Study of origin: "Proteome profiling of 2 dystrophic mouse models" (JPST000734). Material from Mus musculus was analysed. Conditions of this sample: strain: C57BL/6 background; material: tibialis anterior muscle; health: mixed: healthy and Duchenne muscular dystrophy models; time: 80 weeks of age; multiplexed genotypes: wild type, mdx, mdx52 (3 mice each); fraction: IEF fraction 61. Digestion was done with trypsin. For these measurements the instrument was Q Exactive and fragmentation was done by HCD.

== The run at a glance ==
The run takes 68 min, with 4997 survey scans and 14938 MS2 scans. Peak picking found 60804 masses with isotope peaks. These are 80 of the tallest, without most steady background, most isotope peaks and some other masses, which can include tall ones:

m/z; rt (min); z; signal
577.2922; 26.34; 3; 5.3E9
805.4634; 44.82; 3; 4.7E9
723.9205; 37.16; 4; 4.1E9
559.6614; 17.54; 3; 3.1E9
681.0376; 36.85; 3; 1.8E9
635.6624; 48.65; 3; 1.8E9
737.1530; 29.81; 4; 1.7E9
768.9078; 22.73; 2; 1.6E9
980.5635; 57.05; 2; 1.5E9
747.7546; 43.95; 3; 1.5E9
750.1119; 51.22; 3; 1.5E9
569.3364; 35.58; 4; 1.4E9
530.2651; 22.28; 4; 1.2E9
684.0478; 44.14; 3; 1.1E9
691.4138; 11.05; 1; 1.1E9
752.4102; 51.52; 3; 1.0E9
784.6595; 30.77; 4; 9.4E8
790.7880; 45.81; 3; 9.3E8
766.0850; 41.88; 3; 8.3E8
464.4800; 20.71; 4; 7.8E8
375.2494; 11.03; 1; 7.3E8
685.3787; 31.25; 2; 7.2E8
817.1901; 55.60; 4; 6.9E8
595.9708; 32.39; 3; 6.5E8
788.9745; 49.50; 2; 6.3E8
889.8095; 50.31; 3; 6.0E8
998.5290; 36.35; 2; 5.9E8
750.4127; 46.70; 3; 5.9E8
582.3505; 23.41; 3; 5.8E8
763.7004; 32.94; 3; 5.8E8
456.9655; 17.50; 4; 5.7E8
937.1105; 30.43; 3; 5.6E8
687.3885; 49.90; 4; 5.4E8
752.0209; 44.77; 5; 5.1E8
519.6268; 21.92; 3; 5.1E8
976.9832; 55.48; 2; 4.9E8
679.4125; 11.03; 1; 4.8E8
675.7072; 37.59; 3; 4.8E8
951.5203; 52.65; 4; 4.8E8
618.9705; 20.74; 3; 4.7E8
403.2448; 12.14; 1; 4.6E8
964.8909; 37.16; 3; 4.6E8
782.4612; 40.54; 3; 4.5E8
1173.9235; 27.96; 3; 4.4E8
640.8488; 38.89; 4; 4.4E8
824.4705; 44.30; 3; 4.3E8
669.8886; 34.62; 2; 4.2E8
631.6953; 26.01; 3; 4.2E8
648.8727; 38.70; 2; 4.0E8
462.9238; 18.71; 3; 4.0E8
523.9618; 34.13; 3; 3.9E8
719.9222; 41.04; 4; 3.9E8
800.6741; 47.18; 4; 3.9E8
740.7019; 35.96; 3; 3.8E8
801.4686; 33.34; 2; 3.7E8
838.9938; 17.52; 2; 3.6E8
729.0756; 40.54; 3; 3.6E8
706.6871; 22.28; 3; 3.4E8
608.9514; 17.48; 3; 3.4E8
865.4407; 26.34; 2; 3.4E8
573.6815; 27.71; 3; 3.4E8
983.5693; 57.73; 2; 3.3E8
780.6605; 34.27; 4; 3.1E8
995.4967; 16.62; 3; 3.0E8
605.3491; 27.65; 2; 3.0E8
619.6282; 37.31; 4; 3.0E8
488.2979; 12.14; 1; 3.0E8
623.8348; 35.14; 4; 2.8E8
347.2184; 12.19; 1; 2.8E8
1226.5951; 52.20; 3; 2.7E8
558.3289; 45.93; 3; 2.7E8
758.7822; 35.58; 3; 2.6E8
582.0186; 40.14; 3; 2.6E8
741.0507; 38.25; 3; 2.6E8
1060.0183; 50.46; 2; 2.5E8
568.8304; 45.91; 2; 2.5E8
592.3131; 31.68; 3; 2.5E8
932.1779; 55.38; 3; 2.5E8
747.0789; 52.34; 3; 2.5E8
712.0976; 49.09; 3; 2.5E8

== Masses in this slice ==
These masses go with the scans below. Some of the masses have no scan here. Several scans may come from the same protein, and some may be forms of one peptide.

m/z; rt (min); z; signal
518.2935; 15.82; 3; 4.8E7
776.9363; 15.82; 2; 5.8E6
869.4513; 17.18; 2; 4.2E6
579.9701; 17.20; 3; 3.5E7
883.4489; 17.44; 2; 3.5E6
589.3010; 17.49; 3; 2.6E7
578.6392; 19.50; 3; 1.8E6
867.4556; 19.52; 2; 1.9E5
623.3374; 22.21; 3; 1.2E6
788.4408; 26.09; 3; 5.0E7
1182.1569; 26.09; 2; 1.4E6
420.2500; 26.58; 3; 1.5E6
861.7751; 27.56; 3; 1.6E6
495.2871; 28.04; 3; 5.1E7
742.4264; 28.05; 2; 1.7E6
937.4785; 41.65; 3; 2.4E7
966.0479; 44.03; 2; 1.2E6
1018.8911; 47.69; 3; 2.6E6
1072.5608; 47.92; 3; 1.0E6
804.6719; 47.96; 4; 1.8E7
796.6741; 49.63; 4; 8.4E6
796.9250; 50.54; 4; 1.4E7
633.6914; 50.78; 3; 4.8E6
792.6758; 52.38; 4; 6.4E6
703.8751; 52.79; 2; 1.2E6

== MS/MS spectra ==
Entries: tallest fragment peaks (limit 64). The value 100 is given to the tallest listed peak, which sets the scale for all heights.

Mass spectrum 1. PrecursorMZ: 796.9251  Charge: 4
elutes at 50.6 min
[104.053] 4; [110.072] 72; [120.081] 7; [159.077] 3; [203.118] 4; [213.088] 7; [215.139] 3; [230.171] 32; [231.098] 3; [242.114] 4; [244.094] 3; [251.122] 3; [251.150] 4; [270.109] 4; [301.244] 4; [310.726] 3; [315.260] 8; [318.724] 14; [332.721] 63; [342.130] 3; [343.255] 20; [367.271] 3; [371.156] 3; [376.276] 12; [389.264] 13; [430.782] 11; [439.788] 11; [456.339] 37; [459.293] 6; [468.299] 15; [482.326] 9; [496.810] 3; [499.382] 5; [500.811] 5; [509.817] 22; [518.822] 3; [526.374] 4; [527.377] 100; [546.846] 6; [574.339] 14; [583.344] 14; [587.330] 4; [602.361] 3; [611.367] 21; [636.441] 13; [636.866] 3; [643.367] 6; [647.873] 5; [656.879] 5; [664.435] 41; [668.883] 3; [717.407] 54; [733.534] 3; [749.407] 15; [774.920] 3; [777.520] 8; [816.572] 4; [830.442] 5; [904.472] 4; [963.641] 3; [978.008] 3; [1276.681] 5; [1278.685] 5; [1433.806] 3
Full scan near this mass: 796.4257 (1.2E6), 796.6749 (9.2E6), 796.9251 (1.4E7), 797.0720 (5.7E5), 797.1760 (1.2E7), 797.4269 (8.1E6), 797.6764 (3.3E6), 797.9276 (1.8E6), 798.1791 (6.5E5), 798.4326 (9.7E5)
Annotation:
ion	m/z
b3+	527.377
H immonium	110.072
b4++	332.721
y8-CH4SO++	717.407
b4+	664.435
b2+	456.339
intact tag	230.171
b8-H2O++	509.817
y6-CH4SO++	611.367
b1+	343.255
b7++	468.299
y8++	749.407
b9++	583.344
b9-H2O++	574.339
b5++	389.264
a4+	636.441
y1+	376.276
b6-H2O++	430.782
b6++	439.788
b5+	777.520
a1+	315.260
int. DP	213.088
F immonium	120.081
b7-H2O++	459.293
y6++	643.367
a3+	499.382
b10++	656.879
b10-H2O++	647.873
M immonium	104.053
int. HL	251.150
y3-CH4SO+	816.572
int. LT	215.139
y2+	733.534
y8-CH4SO+	1433.806
int. QD	244.094
y2++	367.271
int. PDE	342.130
y4-CH4SO+	963.641
int. TE	231.098
b8++	518.822
int. TG	159.077
Leading candidate: (+229.16)-ILAHLTGTEFMQDPDEEFM(+15.99)K(+229.16)K(+229.16) isolated at M+1 (confidence 0.98)
From: PDZ and LIM domain protein 7 (Pdlim7, Q3TJD7)

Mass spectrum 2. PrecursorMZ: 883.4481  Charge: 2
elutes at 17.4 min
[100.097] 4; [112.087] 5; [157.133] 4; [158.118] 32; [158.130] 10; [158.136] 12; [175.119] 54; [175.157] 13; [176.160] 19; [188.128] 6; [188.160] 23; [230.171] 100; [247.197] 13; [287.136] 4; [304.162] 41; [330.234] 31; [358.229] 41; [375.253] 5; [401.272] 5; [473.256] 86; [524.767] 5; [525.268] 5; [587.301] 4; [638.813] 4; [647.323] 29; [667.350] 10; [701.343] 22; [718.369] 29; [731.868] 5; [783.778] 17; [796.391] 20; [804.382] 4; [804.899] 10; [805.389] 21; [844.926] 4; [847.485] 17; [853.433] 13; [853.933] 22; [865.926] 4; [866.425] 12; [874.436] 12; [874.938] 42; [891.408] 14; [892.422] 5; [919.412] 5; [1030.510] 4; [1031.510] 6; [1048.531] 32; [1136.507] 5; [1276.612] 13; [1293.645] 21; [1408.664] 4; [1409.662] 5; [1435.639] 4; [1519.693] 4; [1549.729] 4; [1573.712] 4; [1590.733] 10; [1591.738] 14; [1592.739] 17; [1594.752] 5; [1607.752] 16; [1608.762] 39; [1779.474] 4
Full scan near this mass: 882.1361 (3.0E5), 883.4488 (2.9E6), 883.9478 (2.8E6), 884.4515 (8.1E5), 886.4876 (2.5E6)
Annotation:
ion	m/z
intact tag	230.171
b2+	473.256
y1+	175.119
precursor-NH3++	874.938
b1+	358.229
y2+	304.162
y6-NH3+	1048.531
a1+	330.234
y8++	647.323
b4+	701.343
y8+	1293.645
b9++	796.391
y5+	847.485
y8-NH3+	1276.612
precursor-H2O++	874.436
b7++	667.350
b8++	731.868
y9+ isotope	1409.662
y6-NH3++	524.767
y6-NH3++ isotope	525.268
b5+	919.412
R-NH3 immonium	112.087
y9+	1408.664
y8-NH3++	638.813
y2-NH3+	287.136
b3+	587.301
Leading candidate: (+229.16)-QDNNW(+31.99)GK(+229.16)EER (confidence 0.90)
From: Galectin-3 (Lgals3, P16110)

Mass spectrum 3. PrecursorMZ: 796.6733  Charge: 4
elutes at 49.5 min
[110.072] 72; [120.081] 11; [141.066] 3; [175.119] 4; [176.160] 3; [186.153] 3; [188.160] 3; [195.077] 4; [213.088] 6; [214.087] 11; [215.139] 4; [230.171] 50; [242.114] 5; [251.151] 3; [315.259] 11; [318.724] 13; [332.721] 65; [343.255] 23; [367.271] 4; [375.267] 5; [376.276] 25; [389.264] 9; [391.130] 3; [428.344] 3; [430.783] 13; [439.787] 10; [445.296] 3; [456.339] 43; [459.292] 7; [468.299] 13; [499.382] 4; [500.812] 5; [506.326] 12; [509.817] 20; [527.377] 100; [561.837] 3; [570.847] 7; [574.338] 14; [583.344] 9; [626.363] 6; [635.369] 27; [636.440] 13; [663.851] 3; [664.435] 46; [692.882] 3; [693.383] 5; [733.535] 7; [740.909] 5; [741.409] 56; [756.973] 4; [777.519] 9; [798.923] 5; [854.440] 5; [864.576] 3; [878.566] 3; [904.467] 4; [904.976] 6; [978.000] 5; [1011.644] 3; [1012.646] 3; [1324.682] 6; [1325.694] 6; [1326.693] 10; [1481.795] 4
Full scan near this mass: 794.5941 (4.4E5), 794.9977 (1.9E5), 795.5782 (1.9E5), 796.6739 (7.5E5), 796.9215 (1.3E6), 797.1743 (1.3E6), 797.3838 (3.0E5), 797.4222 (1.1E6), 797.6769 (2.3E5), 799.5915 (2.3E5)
Annotation:
ion	m/z
b3+	527.377
H immonium	110.072
b4++	332.721
y8++	741.409
intact tag	230.171
b4+	664.435
b2+	456.339
y6++	635.369
y1+	376.276
b1+	343.255
b8-H2O++	509.817
b9-H2O++	574.338
b6-H2O++	430.783
b7++	468.299
a4+	636.440
y4++	506.326
F immonium	120.081
a1+	315.259
b6++	439.787
b5++	389.264
b9++	583.344
b5+	777.519
y5++	570.847
b7-H2O++	459.292
y2+	733.535
int. DP	213.088
y6-H2O++	626.363
y10-NH3++	854.440
y7++ isotope	693.383
y9++	798.923
int. LT	215.139
a3+	499.382
y2++	367.271
b6+	878.566
int. HL	251.151
y4+ isotope	1012.646
int. M(+15.99)QD	391.130
y5-H2O++	561.837
y4+	1011.644
y7++	692.882
a2+	428.344
y3+	864.576
Leading candidate: (+229.16)-ILAHLTGTEFM(+15.99)QDPDEEFMK(+229.16)K(+229.16) (confidence 0.99)
From: PDZ and LIM domain protein 7 (Pdlim7, Q3TJD7)

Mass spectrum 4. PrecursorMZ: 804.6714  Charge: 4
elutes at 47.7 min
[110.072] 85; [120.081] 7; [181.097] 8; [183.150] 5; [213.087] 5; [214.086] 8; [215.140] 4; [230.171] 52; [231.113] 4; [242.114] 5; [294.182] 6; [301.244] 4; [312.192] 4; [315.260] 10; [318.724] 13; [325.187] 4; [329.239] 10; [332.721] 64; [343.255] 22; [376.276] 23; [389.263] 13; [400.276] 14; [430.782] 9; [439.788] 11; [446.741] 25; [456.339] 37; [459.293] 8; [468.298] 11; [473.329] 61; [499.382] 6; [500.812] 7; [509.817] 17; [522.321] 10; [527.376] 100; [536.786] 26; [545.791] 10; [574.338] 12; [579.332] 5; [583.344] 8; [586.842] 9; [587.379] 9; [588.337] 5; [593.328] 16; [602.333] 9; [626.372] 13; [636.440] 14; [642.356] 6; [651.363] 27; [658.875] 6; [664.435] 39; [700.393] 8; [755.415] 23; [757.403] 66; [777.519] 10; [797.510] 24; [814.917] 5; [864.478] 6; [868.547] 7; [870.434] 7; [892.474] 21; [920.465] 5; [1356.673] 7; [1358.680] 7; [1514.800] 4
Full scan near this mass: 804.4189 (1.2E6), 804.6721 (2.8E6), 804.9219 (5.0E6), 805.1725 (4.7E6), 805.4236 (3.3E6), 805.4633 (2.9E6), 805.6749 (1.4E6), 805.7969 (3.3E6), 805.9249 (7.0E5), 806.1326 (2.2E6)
Relative to scan 3, the neutral mass is about 31.99 Da heavier. The peaks in common include scan 3's b4+, b4++, b5+, b5++, b6++, b7++, b9++ and y1+. Moved by the same mass, divided by the ion's charge: that scan's y4++ to 522.321, y5++ to 586.842, y6++ to 651.363, y8++ to 757.403, y9++ to 814.917.
Annotation:
ion	m/z
b3+	527.376
H immonium	110.072
y8++	757.403
b4++	332.721
intact tag	230.171
b4+	664.435
b2+	456.339
y6++	651.363
y1+	376.276
b1+	343.255
b8-H2O++	509.817
a4+	636.440
b5++	389.263
b9-H2O++	574.338
b6++	439.788
b7++	468.298
y4++	522.321
b5+	777.519
a1+	315.260
b6-H2O++	430.782
y5++	586.842
b9++	583.344
b7-H2O++	459.293
y10-NH3++	870.434
F immonium	120.081
y6-H2O++	642.356
a3+	499.382
int. DP	213.087
y9++	814.917
int. LT	215.140
Leading candidate: (+229.16)-ILAHLTGTEFM(+15.99)QDPDEEFM(+31.99)K(+229.16)K(+229.16) (confidence 0.90)
From: PDZ and LIM domain protein 7 (Pdlim7, Q3TJD7)

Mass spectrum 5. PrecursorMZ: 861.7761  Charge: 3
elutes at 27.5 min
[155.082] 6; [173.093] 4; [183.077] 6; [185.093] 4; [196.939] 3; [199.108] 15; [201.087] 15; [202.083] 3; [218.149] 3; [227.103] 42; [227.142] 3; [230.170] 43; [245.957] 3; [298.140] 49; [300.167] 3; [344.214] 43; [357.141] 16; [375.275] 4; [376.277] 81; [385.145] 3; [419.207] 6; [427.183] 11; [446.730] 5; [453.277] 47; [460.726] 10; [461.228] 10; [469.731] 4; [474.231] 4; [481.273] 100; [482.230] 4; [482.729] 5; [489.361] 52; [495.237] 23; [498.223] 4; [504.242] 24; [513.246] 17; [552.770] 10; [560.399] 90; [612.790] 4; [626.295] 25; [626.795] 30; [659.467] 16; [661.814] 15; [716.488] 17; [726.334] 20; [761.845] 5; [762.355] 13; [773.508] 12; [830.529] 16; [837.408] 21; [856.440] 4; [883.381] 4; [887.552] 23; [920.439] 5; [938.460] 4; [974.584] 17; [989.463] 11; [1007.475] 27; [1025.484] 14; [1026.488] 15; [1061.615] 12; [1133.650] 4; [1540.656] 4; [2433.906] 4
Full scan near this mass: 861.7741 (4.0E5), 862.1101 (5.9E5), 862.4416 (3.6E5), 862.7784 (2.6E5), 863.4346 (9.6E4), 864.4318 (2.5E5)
Annotation:
ion	m/z
b2+	481.273
y3+	560.399
y1+	376.277
y2+	489.361
int. PEA	298.140
a2+	453.277
intact tag	230.170
b1+	344.214
int. PE	227.103
b10++ isotope	626.795
b8-H2O+	1007.475
b10++	626.295
b8-H2O++	504.242
y8+	887.552
b6+	837.408
b12++	726.334
y9+	974.584
b8++	513.246
y5+	716.488
int. PGSD	357.141
y7+	830.529
y4+	659.467
int. PE-CO	199.108
b11++	661.814
b8+ isotope	1026.488
int. EA	201.087
b8+	1025.484
y6+	773.508
y10+	1061.615
int. PEAE	427.183
b7-H2O++ isotope	461.228
b7-H2O++	460.726
b9-H2O++	552.770
b6++	419.207
int. EA-H2O	183.077
int. PG	155.082
b7-H2O+	920.439
b7+	938.460
int. SP	185.093
int. EA-CO	173.093
b7++	469.731
int. PEAEA	498.223
int. SGG	202.083
Leading candidate: (+229.16)-NHPGSDTSPEAEASSGGGGVALK(+229.16) (confidence 0.99)
From: Large neutral amino acids transporter small subunit 2 (Slc7a8, Q9QXW9)

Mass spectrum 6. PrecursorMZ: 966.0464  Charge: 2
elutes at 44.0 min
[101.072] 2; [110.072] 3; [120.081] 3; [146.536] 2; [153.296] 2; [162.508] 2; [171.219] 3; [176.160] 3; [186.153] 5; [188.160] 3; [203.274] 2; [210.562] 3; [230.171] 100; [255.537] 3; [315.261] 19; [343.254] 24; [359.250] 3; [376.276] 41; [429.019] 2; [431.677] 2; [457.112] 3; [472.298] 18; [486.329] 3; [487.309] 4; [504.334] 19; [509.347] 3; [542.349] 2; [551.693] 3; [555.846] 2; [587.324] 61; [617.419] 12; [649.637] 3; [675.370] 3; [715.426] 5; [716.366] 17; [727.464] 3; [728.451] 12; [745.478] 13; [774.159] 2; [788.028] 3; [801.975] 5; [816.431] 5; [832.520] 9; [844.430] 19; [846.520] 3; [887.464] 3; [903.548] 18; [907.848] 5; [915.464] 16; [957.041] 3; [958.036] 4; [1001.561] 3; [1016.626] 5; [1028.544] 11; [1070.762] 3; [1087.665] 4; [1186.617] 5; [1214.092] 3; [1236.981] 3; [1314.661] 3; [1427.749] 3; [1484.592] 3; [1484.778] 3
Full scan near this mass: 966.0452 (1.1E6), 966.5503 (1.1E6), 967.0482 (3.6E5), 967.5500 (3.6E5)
Annotation:
ion	m/z
intact tag	230.171
b3+	587.324
y1+	376.276
b1+	343.254
y2+	504.334
b5+	844.430
a1+	315.261
b2+	472.298
y6+	903.548
b4+	716.366
b6+	915.464
y4+	745.478
y3+	617.419
y4-NH3+	728.451
b7+	1028.544
y7+	1016.626
b9+	1186.617
a5+	816.431
y8+	1087.665
y2-NH3+	487.309
precursor-H2O++	957.041
a6+	887.464
y5+	846.520
y1-NH3+	359.250
b11+	1427.749
y4-H2O+	727.464
Q immonium	101.072
Leading candidate: (+229.16)-IEDEQAIGTQLQK(+229.16) (confidence 0.75)

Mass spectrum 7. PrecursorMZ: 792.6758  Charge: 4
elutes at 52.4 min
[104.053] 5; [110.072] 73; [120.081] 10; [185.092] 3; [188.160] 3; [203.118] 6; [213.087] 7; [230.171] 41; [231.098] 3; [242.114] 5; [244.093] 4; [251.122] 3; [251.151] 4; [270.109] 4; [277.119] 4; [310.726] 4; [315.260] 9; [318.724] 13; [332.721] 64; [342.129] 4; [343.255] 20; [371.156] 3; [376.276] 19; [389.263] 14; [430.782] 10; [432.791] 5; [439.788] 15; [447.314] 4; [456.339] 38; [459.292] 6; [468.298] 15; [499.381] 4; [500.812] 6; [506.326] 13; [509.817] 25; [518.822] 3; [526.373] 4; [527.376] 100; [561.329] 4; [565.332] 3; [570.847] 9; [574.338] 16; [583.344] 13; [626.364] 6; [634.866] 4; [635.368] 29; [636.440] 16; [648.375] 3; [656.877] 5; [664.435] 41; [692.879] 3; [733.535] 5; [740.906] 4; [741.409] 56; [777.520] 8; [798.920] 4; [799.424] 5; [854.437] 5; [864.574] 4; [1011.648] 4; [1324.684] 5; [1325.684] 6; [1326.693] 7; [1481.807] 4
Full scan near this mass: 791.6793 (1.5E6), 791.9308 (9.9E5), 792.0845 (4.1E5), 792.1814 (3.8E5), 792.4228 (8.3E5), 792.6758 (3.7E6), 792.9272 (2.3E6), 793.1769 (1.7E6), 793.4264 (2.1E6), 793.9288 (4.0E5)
Relative to scan 3, the neutral mass is about 15.99 Da lighter. The peaks in common include scan 3's y3+, y4+, y4++, y5++, y6++, y7++, y8++ and y9++.
Annotation:
ion	m/z
b3+	527.376
H immonium	110.072
b4++	332.721
y8++	741.409
b4+	664.435
intact tag	230.171
b2+	456.339
y6++	635.368
b8-H2O++	509.817
b1+	343.255
y1+	376.276
a4+	636.440
b9-H2O++	574.338
b7++	468.298
b6++	439.788
b5++	389.263
y4++	506.326
b9++	583.344
b6-H2O++	430.782
F immonium	120.081
y5++	570.847
a1+	315.260
b5+	777.520
int. DP	213.087
b7-H2O++	459.292
y6-H2O++	626.364
b10++	656.877
y10-NH3++	854.437
y2+	733.535
y3++	432.791
y9++ isotope	799.424
M immonium	104.053
int. QD	244.093
y9++	798.920
y8+	1481.807
a3+	499.381
y4+	1011.648
int. HL	251.151
y3+	864.574
int. PDE	342.129
int. EF	277.119
y7++	692.879
int. DP-CO	185.092
b8++	518.822
int. TE	231.098
Leading candidate: (+229.16)-ILAHLTGTEFMQDPDEEFMK(+229.16)K(+229.16) (confidence 0.99)
From: PDZ and LIM domain protein 7 (Pdlim7, Q3TJD7)

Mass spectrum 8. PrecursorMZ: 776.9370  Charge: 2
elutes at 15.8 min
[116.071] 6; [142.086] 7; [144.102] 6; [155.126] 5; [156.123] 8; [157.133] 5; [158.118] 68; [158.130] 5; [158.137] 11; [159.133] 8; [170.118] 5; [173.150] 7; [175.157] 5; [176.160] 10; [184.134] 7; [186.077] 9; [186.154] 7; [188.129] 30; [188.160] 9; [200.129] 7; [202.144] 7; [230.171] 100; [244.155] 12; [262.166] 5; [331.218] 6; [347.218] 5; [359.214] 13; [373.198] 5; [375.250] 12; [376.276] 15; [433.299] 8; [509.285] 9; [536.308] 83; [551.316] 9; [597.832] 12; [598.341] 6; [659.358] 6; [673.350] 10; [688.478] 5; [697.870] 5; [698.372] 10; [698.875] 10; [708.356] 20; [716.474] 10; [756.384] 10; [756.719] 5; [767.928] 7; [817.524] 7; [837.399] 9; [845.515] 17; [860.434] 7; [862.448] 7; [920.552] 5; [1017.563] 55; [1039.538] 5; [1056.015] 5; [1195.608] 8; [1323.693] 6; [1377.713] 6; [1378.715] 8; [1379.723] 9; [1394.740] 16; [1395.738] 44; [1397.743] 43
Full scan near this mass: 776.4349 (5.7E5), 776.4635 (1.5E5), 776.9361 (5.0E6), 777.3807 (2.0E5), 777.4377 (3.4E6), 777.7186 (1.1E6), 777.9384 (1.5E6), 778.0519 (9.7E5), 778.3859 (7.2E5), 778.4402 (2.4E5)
Annotation:
ion	m/z
intact tag	230.171
y2+	536.308
b5+	1017.563
y4+	708.356
b3+	845.515
y1+	376.276
b1+	359.214
y6++	597.832
b2+	716.474
b5++	509.285
y5+	837.399
a3+	817.524
precursor-H2O++	767.928
int. K(+229.16)EGD	659.358
a1+	331.218
a2+	688.478
Leading candidate: (+229.16)-EK(+229.16)EGDC(+57.02)K(+229.16) (confidence 0.95)
From: Laminin subunit alpha-2 (Lama2, Q60675)

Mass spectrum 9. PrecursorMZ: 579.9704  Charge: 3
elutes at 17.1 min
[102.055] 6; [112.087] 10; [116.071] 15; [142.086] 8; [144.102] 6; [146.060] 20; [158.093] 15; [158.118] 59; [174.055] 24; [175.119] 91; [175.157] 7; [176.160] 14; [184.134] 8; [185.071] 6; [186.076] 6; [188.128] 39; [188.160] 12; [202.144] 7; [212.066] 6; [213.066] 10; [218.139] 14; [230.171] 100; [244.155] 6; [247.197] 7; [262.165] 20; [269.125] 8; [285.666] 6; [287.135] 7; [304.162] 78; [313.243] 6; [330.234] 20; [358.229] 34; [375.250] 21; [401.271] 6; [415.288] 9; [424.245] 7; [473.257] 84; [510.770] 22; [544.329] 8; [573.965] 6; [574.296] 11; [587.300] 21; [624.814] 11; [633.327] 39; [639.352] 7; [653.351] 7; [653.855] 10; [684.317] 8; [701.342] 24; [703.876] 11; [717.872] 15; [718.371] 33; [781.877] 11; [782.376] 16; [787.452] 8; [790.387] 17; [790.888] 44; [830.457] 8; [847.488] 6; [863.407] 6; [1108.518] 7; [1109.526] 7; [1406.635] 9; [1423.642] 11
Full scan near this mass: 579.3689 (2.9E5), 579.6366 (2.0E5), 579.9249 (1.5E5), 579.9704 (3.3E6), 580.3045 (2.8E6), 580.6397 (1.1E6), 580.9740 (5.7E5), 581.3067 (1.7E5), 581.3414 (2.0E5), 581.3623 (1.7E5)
Relative to scan 2, the neutral mass is about 27.99 Da lighter. Shared peaks include that scan's b1+, b2+, b3+, b4+, y1+, y2+ and y5+. Shifted by that mass, divided by the ion's charge: scan 2's b7++ to 653.351, b8++ to 717.872, y8++ to 633.327.
Annotation:
ion	m/z
intact tag	230.171
y1+	175.119
b2+	473.257
y2+	304.162
y8++	633.327
b1+	358.229
b4+	701.342
y6-NH3++	510.770
b3+	587.300
a1+	330.234
b8++	717.872
y1-NH3+	158.093
y8-NH3++	624.814
precursor-NH3+++	574.296
R-NH3 immonium	112.087
b7++ isotope	653.855
int. GK(+229.16)	415.288
int. GK(+229.16)E	544.329
y5-NH3+	830.457
b4-NH3+	684.317
b7++	653.351
y2-NH3+	287.135
y5++	424.245
precursor-H2O+++	573.965
E immonium	102.055
y5+	847.488
Leading candidate: (+229.16)-QDNNW(+3.99)GK(+229.16)EER (confidence 0.90)
From: Galectin-3 (Lgals3, P16110)

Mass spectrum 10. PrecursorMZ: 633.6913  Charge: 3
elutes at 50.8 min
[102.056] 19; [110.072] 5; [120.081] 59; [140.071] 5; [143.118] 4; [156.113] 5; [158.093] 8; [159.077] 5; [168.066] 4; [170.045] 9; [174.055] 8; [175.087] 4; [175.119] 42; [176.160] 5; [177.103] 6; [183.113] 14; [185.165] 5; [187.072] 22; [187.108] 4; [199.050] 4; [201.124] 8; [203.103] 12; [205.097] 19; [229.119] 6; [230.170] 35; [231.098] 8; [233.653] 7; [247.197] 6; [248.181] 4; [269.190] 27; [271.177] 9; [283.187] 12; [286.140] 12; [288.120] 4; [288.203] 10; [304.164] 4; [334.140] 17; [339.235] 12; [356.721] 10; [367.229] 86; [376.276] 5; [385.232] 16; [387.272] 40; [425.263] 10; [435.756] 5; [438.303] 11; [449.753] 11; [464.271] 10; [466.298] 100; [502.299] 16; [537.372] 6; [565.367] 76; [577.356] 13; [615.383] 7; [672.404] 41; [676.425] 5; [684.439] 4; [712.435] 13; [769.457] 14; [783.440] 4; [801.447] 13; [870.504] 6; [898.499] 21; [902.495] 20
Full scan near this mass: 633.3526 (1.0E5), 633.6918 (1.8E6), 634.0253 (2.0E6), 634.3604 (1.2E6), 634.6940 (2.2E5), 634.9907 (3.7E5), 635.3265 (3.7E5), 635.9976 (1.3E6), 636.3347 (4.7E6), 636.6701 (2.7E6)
Annotation:
ion	m/z
b2+	466.298
b1+	367.229
b3+	565.367
F immonium	120.081
y1+	175.119
y6+	672.404
y3+	387.272
intact tag	230.170
int. GE	187.072
b6+	898.499
y8+	902.495
E immonium	102.056
int. FG	205.097
int. FGE	334.140
b5++	385.232
y4+	502.299
b5+	769.457
int. VT-H2O	183.113
b4+	712.435
y7+	801.447
int. TE-CO	203.103
int. GEV	286.140
a1+	339.235
b3++	283.187
b6++	449.753
a2+	438.303
b4++	356.721
y2+	288.203
y2-NH3+	271.177
int. TE	231.098
int. VT	201.124
y1-NH3+	158.093
b2++	233.653
y5+	615.383
int. EV	229.119
a3+	537.372
a6+	870.504
int. FG-CO	177.103
H immonium	110.072
int. GE-CO	159.077
y7-H2O+	783.440
int. TEG	288.120
int. VFG	304.164
a4+	684.439
Leading candidate: (+229.16)-HVVFGEVTEGLDVLR (confidence 0.99)
From: Peptidyl-prolyl cis-trans isomerase E (Ppie, Q9QZH3)

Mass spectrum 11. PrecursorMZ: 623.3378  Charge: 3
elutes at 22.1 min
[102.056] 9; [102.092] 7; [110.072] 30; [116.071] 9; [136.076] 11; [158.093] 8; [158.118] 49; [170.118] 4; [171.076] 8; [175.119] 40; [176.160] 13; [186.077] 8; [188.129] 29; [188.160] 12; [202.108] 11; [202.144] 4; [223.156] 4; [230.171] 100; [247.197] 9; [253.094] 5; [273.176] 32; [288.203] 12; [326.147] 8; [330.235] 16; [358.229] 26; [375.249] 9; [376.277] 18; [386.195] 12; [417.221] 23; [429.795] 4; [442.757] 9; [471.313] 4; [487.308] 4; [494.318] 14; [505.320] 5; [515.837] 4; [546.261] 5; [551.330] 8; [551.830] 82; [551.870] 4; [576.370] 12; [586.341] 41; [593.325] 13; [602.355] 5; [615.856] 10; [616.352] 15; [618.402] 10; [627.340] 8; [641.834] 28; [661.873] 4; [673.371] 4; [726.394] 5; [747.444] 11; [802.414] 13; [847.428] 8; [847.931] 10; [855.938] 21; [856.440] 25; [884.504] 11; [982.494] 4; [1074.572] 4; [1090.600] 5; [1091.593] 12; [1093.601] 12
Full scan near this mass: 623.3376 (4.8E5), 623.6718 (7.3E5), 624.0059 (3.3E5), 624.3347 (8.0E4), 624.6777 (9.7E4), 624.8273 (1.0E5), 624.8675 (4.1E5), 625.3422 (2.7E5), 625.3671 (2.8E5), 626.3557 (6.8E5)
Annotation:
ion	m/z
intact tag	230.171
b3+	586.341
y1+	175.119
y9++	641.834
b1+	358.229
y4+	417.221
a1+	330.235
b5+	802.414
Y immonium	136.076
E immonium	102.056
y1-NH3+	158.093
b8++	726.394
y5+	546.261
b2+	471.313
b4+	673.371
b7++	661.873
Leading candidate: (+229.16)-QLDSEYK(+229.16)EGGQR (confidence 0.99)
From: Transmembrane protein 19 (Tmem19, Q91W52)

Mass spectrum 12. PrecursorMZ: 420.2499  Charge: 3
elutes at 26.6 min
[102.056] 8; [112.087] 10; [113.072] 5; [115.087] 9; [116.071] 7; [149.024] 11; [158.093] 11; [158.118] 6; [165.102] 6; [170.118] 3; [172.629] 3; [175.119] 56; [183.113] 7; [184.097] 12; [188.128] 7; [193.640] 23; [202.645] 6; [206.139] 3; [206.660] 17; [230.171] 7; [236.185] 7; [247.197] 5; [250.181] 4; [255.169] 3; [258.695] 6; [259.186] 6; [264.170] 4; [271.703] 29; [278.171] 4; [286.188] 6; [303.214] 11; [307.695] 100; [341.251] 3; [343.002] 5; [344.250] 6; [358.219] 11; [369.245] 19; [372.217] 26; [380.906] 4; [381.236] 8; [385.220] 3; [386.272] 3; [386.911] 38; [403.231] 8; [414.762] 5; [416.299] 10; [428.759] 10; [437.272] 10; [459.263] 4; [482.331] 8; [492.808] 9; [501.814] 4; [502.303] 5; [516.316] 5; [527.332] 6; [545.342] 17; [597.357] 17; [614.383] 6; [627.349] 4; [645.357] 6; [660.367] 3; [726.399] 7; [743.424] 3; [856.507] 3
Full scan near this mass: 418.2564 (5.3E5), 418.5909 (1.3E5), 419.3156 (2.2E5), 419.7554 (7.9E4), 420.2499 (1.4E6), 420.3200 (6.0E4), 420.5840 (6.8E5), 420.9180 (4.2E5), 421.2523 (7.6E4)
Annotation:
ion	m/z
b3++	307.695
y1+	175.119
b4++	372.217
b1++	193.640
b3-NH3+	597.357
y1-NH3+	158.093
R-NH3 immonium	112.087
b5++	428.759
y2+	403.231
E immonium	102.056
b2-NH3+	482.331
b4-NH3+	726.399
intact tag	230.171
y4+	645.357
b3+	614.383
y3+	516.316
y4-H2O+	627.349
b2++	250.181
b1+	386.272
y2-H2O+	385.220
b4+	743.424
b5+	856.507
Leading candidate: (+229.16)-RLDELK(+100.02)R (confidence 0.90)
From: Nucleobindin-2 (Nucb2, P81117) (or a close relative)

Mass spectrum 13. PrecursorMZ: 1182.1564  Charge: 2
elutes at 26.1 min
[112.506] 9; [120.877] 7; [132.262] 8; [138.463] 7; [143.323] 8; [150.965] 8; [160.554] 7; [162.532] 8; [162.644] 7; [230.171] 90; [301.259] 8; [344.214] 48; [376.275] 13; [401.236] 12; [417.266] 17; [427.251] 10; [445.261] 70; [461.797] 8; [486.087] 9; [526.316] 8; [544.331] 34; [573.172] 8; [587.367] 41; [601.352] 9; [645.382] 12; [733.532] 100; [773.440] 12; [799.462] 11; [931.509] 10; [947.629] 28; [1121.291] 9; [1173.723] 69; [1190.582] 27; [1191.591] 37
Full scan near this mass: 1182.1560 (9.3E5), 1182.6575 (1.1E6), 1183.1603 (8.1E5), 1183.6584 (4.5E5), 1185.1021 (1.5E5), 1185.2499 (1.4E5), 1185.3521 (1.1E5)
Annotation:
ion	m/z
y2+	733.532
intact tag	230.171
b2+	445.261
y6+	1173.723
b1+	344.214
b10+ isotope	1191.591
b3+	544.331
y4+	947.629
b10+	1190.582
a2+	417.266
y1+	376.275
b5+	773.440
b4+	645.382
b2-H2O+	427.251
b7+	931.509
b3-H2O+	526.316
Leading candidate: (+229.16)-NTVTQSASGDPEVDK(+229.16)K(+229.16) (confidence 0.99)
From: Eukaryotic translation initiation factor 2A (Eif2a, Q8BJW6)

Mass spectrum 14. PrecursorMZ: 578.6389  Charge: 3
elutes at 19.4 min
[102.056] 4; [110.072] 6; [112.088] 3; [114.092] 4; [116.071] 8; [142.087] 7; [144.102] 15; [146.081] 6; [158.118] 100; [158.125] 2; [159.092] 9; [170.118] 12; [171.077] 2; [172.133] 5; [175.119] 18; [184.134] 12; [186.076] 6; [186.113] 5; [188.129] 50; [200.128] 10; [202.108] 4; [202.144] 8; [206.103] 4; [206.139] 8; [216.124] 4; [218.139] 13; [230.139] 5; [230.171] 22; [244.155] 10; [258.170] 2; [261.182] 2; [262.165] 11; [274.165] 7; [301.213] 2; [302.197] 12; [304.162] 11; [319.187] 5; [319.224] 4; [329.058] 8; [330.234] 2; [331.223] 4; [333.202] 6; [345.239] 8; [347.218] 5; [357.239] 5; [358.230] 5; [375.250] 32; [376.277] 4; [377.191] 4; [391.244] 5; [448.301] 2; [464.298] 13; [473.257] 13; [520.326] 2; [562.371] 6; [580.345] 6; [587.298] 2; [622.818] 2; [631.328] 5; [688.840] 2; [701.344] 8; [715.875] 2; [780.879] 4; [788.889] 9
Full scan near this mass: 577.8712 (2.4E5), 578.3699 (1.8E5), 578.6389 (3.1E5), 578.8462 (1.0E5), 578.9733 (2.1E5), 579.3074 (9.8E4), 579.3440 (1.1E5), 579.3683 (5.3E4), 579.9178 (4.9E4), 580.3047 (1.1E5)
Compared with scan 9, the neutral mass is about 3.99 Da lighter. Shared peaks include that scan's b1+, b2+, b3+, b4+, y1+ and y2+. Shifted by that mass, divided by the ion's charge: that scan's b8++ to 715.875, y8++ to 631.328.
Annotation:
ion	m/z
intact tag	230.171
y1+	175.119
b2+	473.257
y2+	304.162
W immonium	159.092
b4+	701.344
y8++	631.328
b1+	358.230
E immonium	102.056
R-NH3 immonium	112.088
b3+	587.298
y8-NH3++	622.818
a1+	330.234
b8++	715.875
y9++	688.840
Leading candidate: (+229.16)-QDNNWGK(+229.16)EER (confidence 0.90)
From: Galectin-3 (Lgals3, P16110)

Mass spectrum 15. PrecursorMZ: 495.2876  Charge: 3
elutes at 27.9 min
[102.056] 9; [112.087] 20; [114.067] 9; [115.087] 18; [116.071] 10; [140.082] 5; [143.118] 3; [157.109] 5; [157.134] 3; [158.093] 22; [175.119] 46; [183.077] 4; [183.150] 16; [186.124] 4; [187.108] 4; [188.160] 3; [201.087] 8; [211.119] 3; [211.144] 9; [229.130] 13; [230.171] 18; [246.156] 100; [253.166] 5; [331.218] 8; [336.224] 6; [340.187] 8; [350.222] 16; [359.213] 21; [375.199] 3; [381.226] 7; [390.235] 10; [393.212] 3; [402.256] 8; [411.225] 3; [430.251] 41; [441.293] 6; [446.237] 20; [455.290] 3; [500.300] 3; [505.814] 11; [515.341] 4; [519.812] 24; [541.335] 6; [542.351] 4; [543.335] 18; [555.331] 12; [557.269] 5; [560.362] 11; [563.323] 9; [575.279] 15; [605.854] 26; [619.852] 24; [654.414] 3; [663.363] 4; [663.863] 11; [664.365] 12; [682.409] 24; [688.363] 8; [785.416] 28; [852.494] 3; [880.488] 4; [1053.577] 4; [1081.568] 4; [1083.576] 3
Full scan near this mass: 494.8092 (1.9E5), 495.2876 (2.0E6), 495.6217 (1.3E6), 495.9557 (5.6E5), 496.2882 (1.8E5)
Annotation:
ion	m/z
y2+	246.156
y1+	175.119
b2+	430.251
y7+	785.416
b7++	519.812
b4-NH3+	682.409
b9++	619.852
y1-NH3+	158.093
b1+	359.213
y4+	446.237
R-NH3 immonium	112.087
b3+	543.335
intact tag	230.171
b4++	350.222
int. PL-CO	183.150
y5+	575.279
y2-NH3+	229.130
b8++	555.331
b5-NH3++	390.235
E immonium	102.056
int. PL	211.144
y10++	563.323
y6+	688.363
int. PLE	340.187
int. EA	201.087
a1+	331.218
a2+	402.256
y5-H2O+	557.269
y1-H2O+	157.109
a3+	515.341
int. EA-H2O	183.077
b6++	455.290
int. PLEA	411.225
y7++	393.212
y3+	375.199
Leading candidate: (+229.16)-EALRPLEAEAR (confidence 0.99)
From: Syncoilin (Sync, Q9EPM5)

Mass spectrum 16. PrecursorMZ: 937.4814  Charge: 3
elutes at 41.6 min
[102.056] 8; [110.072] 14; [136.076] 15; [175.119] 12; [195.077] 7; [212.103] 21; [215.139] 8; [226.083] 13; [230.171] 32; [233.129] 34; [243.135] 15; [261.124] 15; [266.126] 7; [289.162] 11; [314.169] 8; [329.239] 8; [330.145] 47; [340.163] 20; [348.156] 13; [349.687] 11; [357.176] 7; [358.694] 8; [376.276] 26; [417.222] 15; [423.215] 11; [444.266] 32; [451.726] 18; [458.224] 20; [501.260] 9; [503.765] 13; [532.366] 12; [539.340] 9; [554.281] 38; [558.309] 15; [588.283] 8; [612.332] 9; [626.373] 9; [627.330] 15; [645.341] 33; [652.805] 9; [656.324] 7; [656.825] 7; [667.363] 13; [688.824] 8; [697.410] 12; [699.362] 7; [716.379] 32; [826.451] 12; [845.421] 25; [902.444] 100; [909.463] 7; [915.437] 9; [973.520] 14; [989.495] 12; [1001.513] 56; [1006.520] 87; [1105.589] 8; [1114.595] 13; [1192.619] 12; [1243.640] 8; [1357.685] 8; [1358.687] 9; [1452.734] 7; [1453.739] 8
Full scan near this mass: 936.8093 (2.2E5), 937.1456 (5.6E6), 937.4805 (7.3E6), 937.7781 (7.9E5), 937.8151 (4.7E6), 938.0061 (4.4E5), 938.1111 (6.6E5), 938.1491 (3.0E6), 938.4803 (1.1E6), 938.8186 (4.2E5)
Annotation:
ion	m/z
b7+	902.444
y8+	1006.520
b8+	1001.513
int. PYS-H2O	330.145
y4+	554.281
int. PY-CO	233.129
b4+	645.341
b2+	444.266
intact tag	230.171
b5+	716.379
b6+	845.421
int. NP	212.103
int. PNQ	340.163
int. PY	261.124
b4-H2O+	627.330
int. IE	243.135
Y immonium	136.076
b3+	558.309
y3+	417.222
H immonium	110.072
a8+	973.520
y8++	503.765
y5+	667.363
int. PYS	348.156
b9+	1114.595
y10+	1192.619
y1+	175.119
y8-NH3+	989.495
y2+	289.162
b11+ isotope	1358.687
y12+ isotope	1453.739
b1+	329.239
b11+	1357.685
E immonium	102.056
b10+	1243.640
int. IE-CO	215.139
y9+	1105.589
int. IEN	357.176
int. HQ	266.126
y12+	1452.734
y7+	909.463
Leading candidate: (+229.16)-VDNSAEGVIENPYSVPNQIHQNR isolated at M+1 (confidence 0.99)
From: Isoform 3 of Titin (Ttn, A2ASS6-3)

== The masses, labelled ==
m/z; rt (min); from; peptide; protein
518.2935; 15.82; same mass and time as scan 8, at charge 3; (+229.16)-EK(+229.16)EGDC(+57.02)K(+229.16); Lama2
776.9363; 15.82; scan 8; (+229.16)-EK(+229.16)EGDC(+57.02)K(+229.16); Lama2
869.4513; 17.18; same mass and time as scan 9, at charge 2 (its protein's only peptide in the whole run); (+229.16)-QDNNW(+3.99)GK(+229.16)EER; Lgals3 (rests on one peptide)
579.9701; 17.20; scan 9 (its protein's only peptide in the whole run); (+229.16)-QDNNW(+3.99)GK(+229.16)EER; Lgals3 (rests on one peptide)
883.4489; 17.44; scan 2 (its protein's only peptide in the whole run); (+229.16)-QDNNW(+31.99)GK(+229.16)EER; Lgals3 (rests on one peptide)
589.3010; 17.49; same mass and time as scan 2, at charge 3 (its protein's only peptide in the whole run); (+229.16)-QDNNW(+31.99)GK(+229.16)EER; Lgals3 (rests on one peptide)
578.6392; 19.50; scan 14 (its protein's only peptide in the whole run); (+229.16)-QDNNWGK(+229.16)EER; Lgals3 (rests on one peptide)
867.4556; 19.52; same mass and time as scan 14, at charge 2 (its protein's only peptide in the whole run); (+229.16)-QDNNWGK(+229.16)EER; Lgals3 (rests on one peptide)
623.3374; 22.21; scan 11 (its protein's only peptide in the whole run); (+229.16)-QLDSEYK(+229.16)EGGQR; Tmem19 (rests on one peptide)
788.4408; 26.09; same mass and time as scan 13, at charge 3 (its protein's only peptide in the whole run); (+229.16)-NTVTQSASGDPEVDK(+229.16)K(+229.16); Eif2a (rests on one peptide)
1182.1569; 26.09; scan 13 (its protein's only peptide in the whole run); (+229.16)-NTVTQSASGDPEVDK(+229.16)K(+229.16); Eif2a (rests on one peptide)
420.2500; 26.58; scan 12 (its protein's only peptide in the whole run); (+229.16)-RLDELK(+100.02)R; Nucb2 (or a close relative) (rests on one peptide)
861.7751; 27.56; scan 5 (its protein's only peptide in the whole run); (+229.16)-NHPGSDTSPEAEASSGGGGVALK(+229.16); Slc7a8 (rests on one peptide)
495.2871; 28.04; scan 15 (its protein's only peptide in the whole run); (+229.16)-EALRPLEAEAR; Sync (rests on one peptide)
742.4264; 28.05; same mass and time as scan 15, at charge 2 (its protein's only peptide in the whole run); (+229.16)-EALRPLEAEAR; Sync (rests on one peptide)
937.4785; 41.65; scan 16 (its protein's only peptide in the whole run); (+229.16)-VDNSAEGVIENPYSVPNQIHQNR isolated at M+1; Ttn (rests on one peptide)
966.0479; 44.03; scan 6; (+229.16)-IEDEQAIGTQLQK(+229.16) (uncertain); -
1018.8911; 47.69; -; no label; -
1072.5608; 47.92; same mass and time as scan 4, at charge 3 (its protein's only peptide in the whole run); (+229.16)-ILAHLTGTEFM(+15.99)QDPDEEFM(+31.99)K(+229.16)K(+229.16); Pdlim7 (rests on one peptide)
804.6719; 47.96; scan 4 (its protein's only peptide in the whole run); (+229.16)-ILAHLTGTEFM(+15.99)QDPDEEFM(+31.99)K(+229.16)K(+229.16); Pdlim7 (rests on one peptide)
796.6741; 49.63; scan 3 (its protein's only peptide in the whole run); (+229.16)-ILAHLTGTEFM(+15.99)QDPDEEFMK(+229.16)K(+229.16); Pdlim7 (rests on one peptide)
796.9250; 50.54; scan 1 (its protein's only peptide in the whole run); (+229.16)-ILAHLTGTEFMQDPDEEFM(+15.99)K(+229.16)K(+229.16) isolated at M+1; Pdlim7 (rests on one peptide)
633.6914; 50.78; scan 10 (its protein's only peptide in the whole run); (+229.16)-HVVFGEVTEGLDVLR; Ppie (rests on one peptide)
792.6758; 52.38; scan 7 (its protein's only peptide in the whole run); (+229.16)-ILAHLTGTEFMQDPDEEFMK(+229.16)K(+229.16); Pdlim7 (rests on one peptide)
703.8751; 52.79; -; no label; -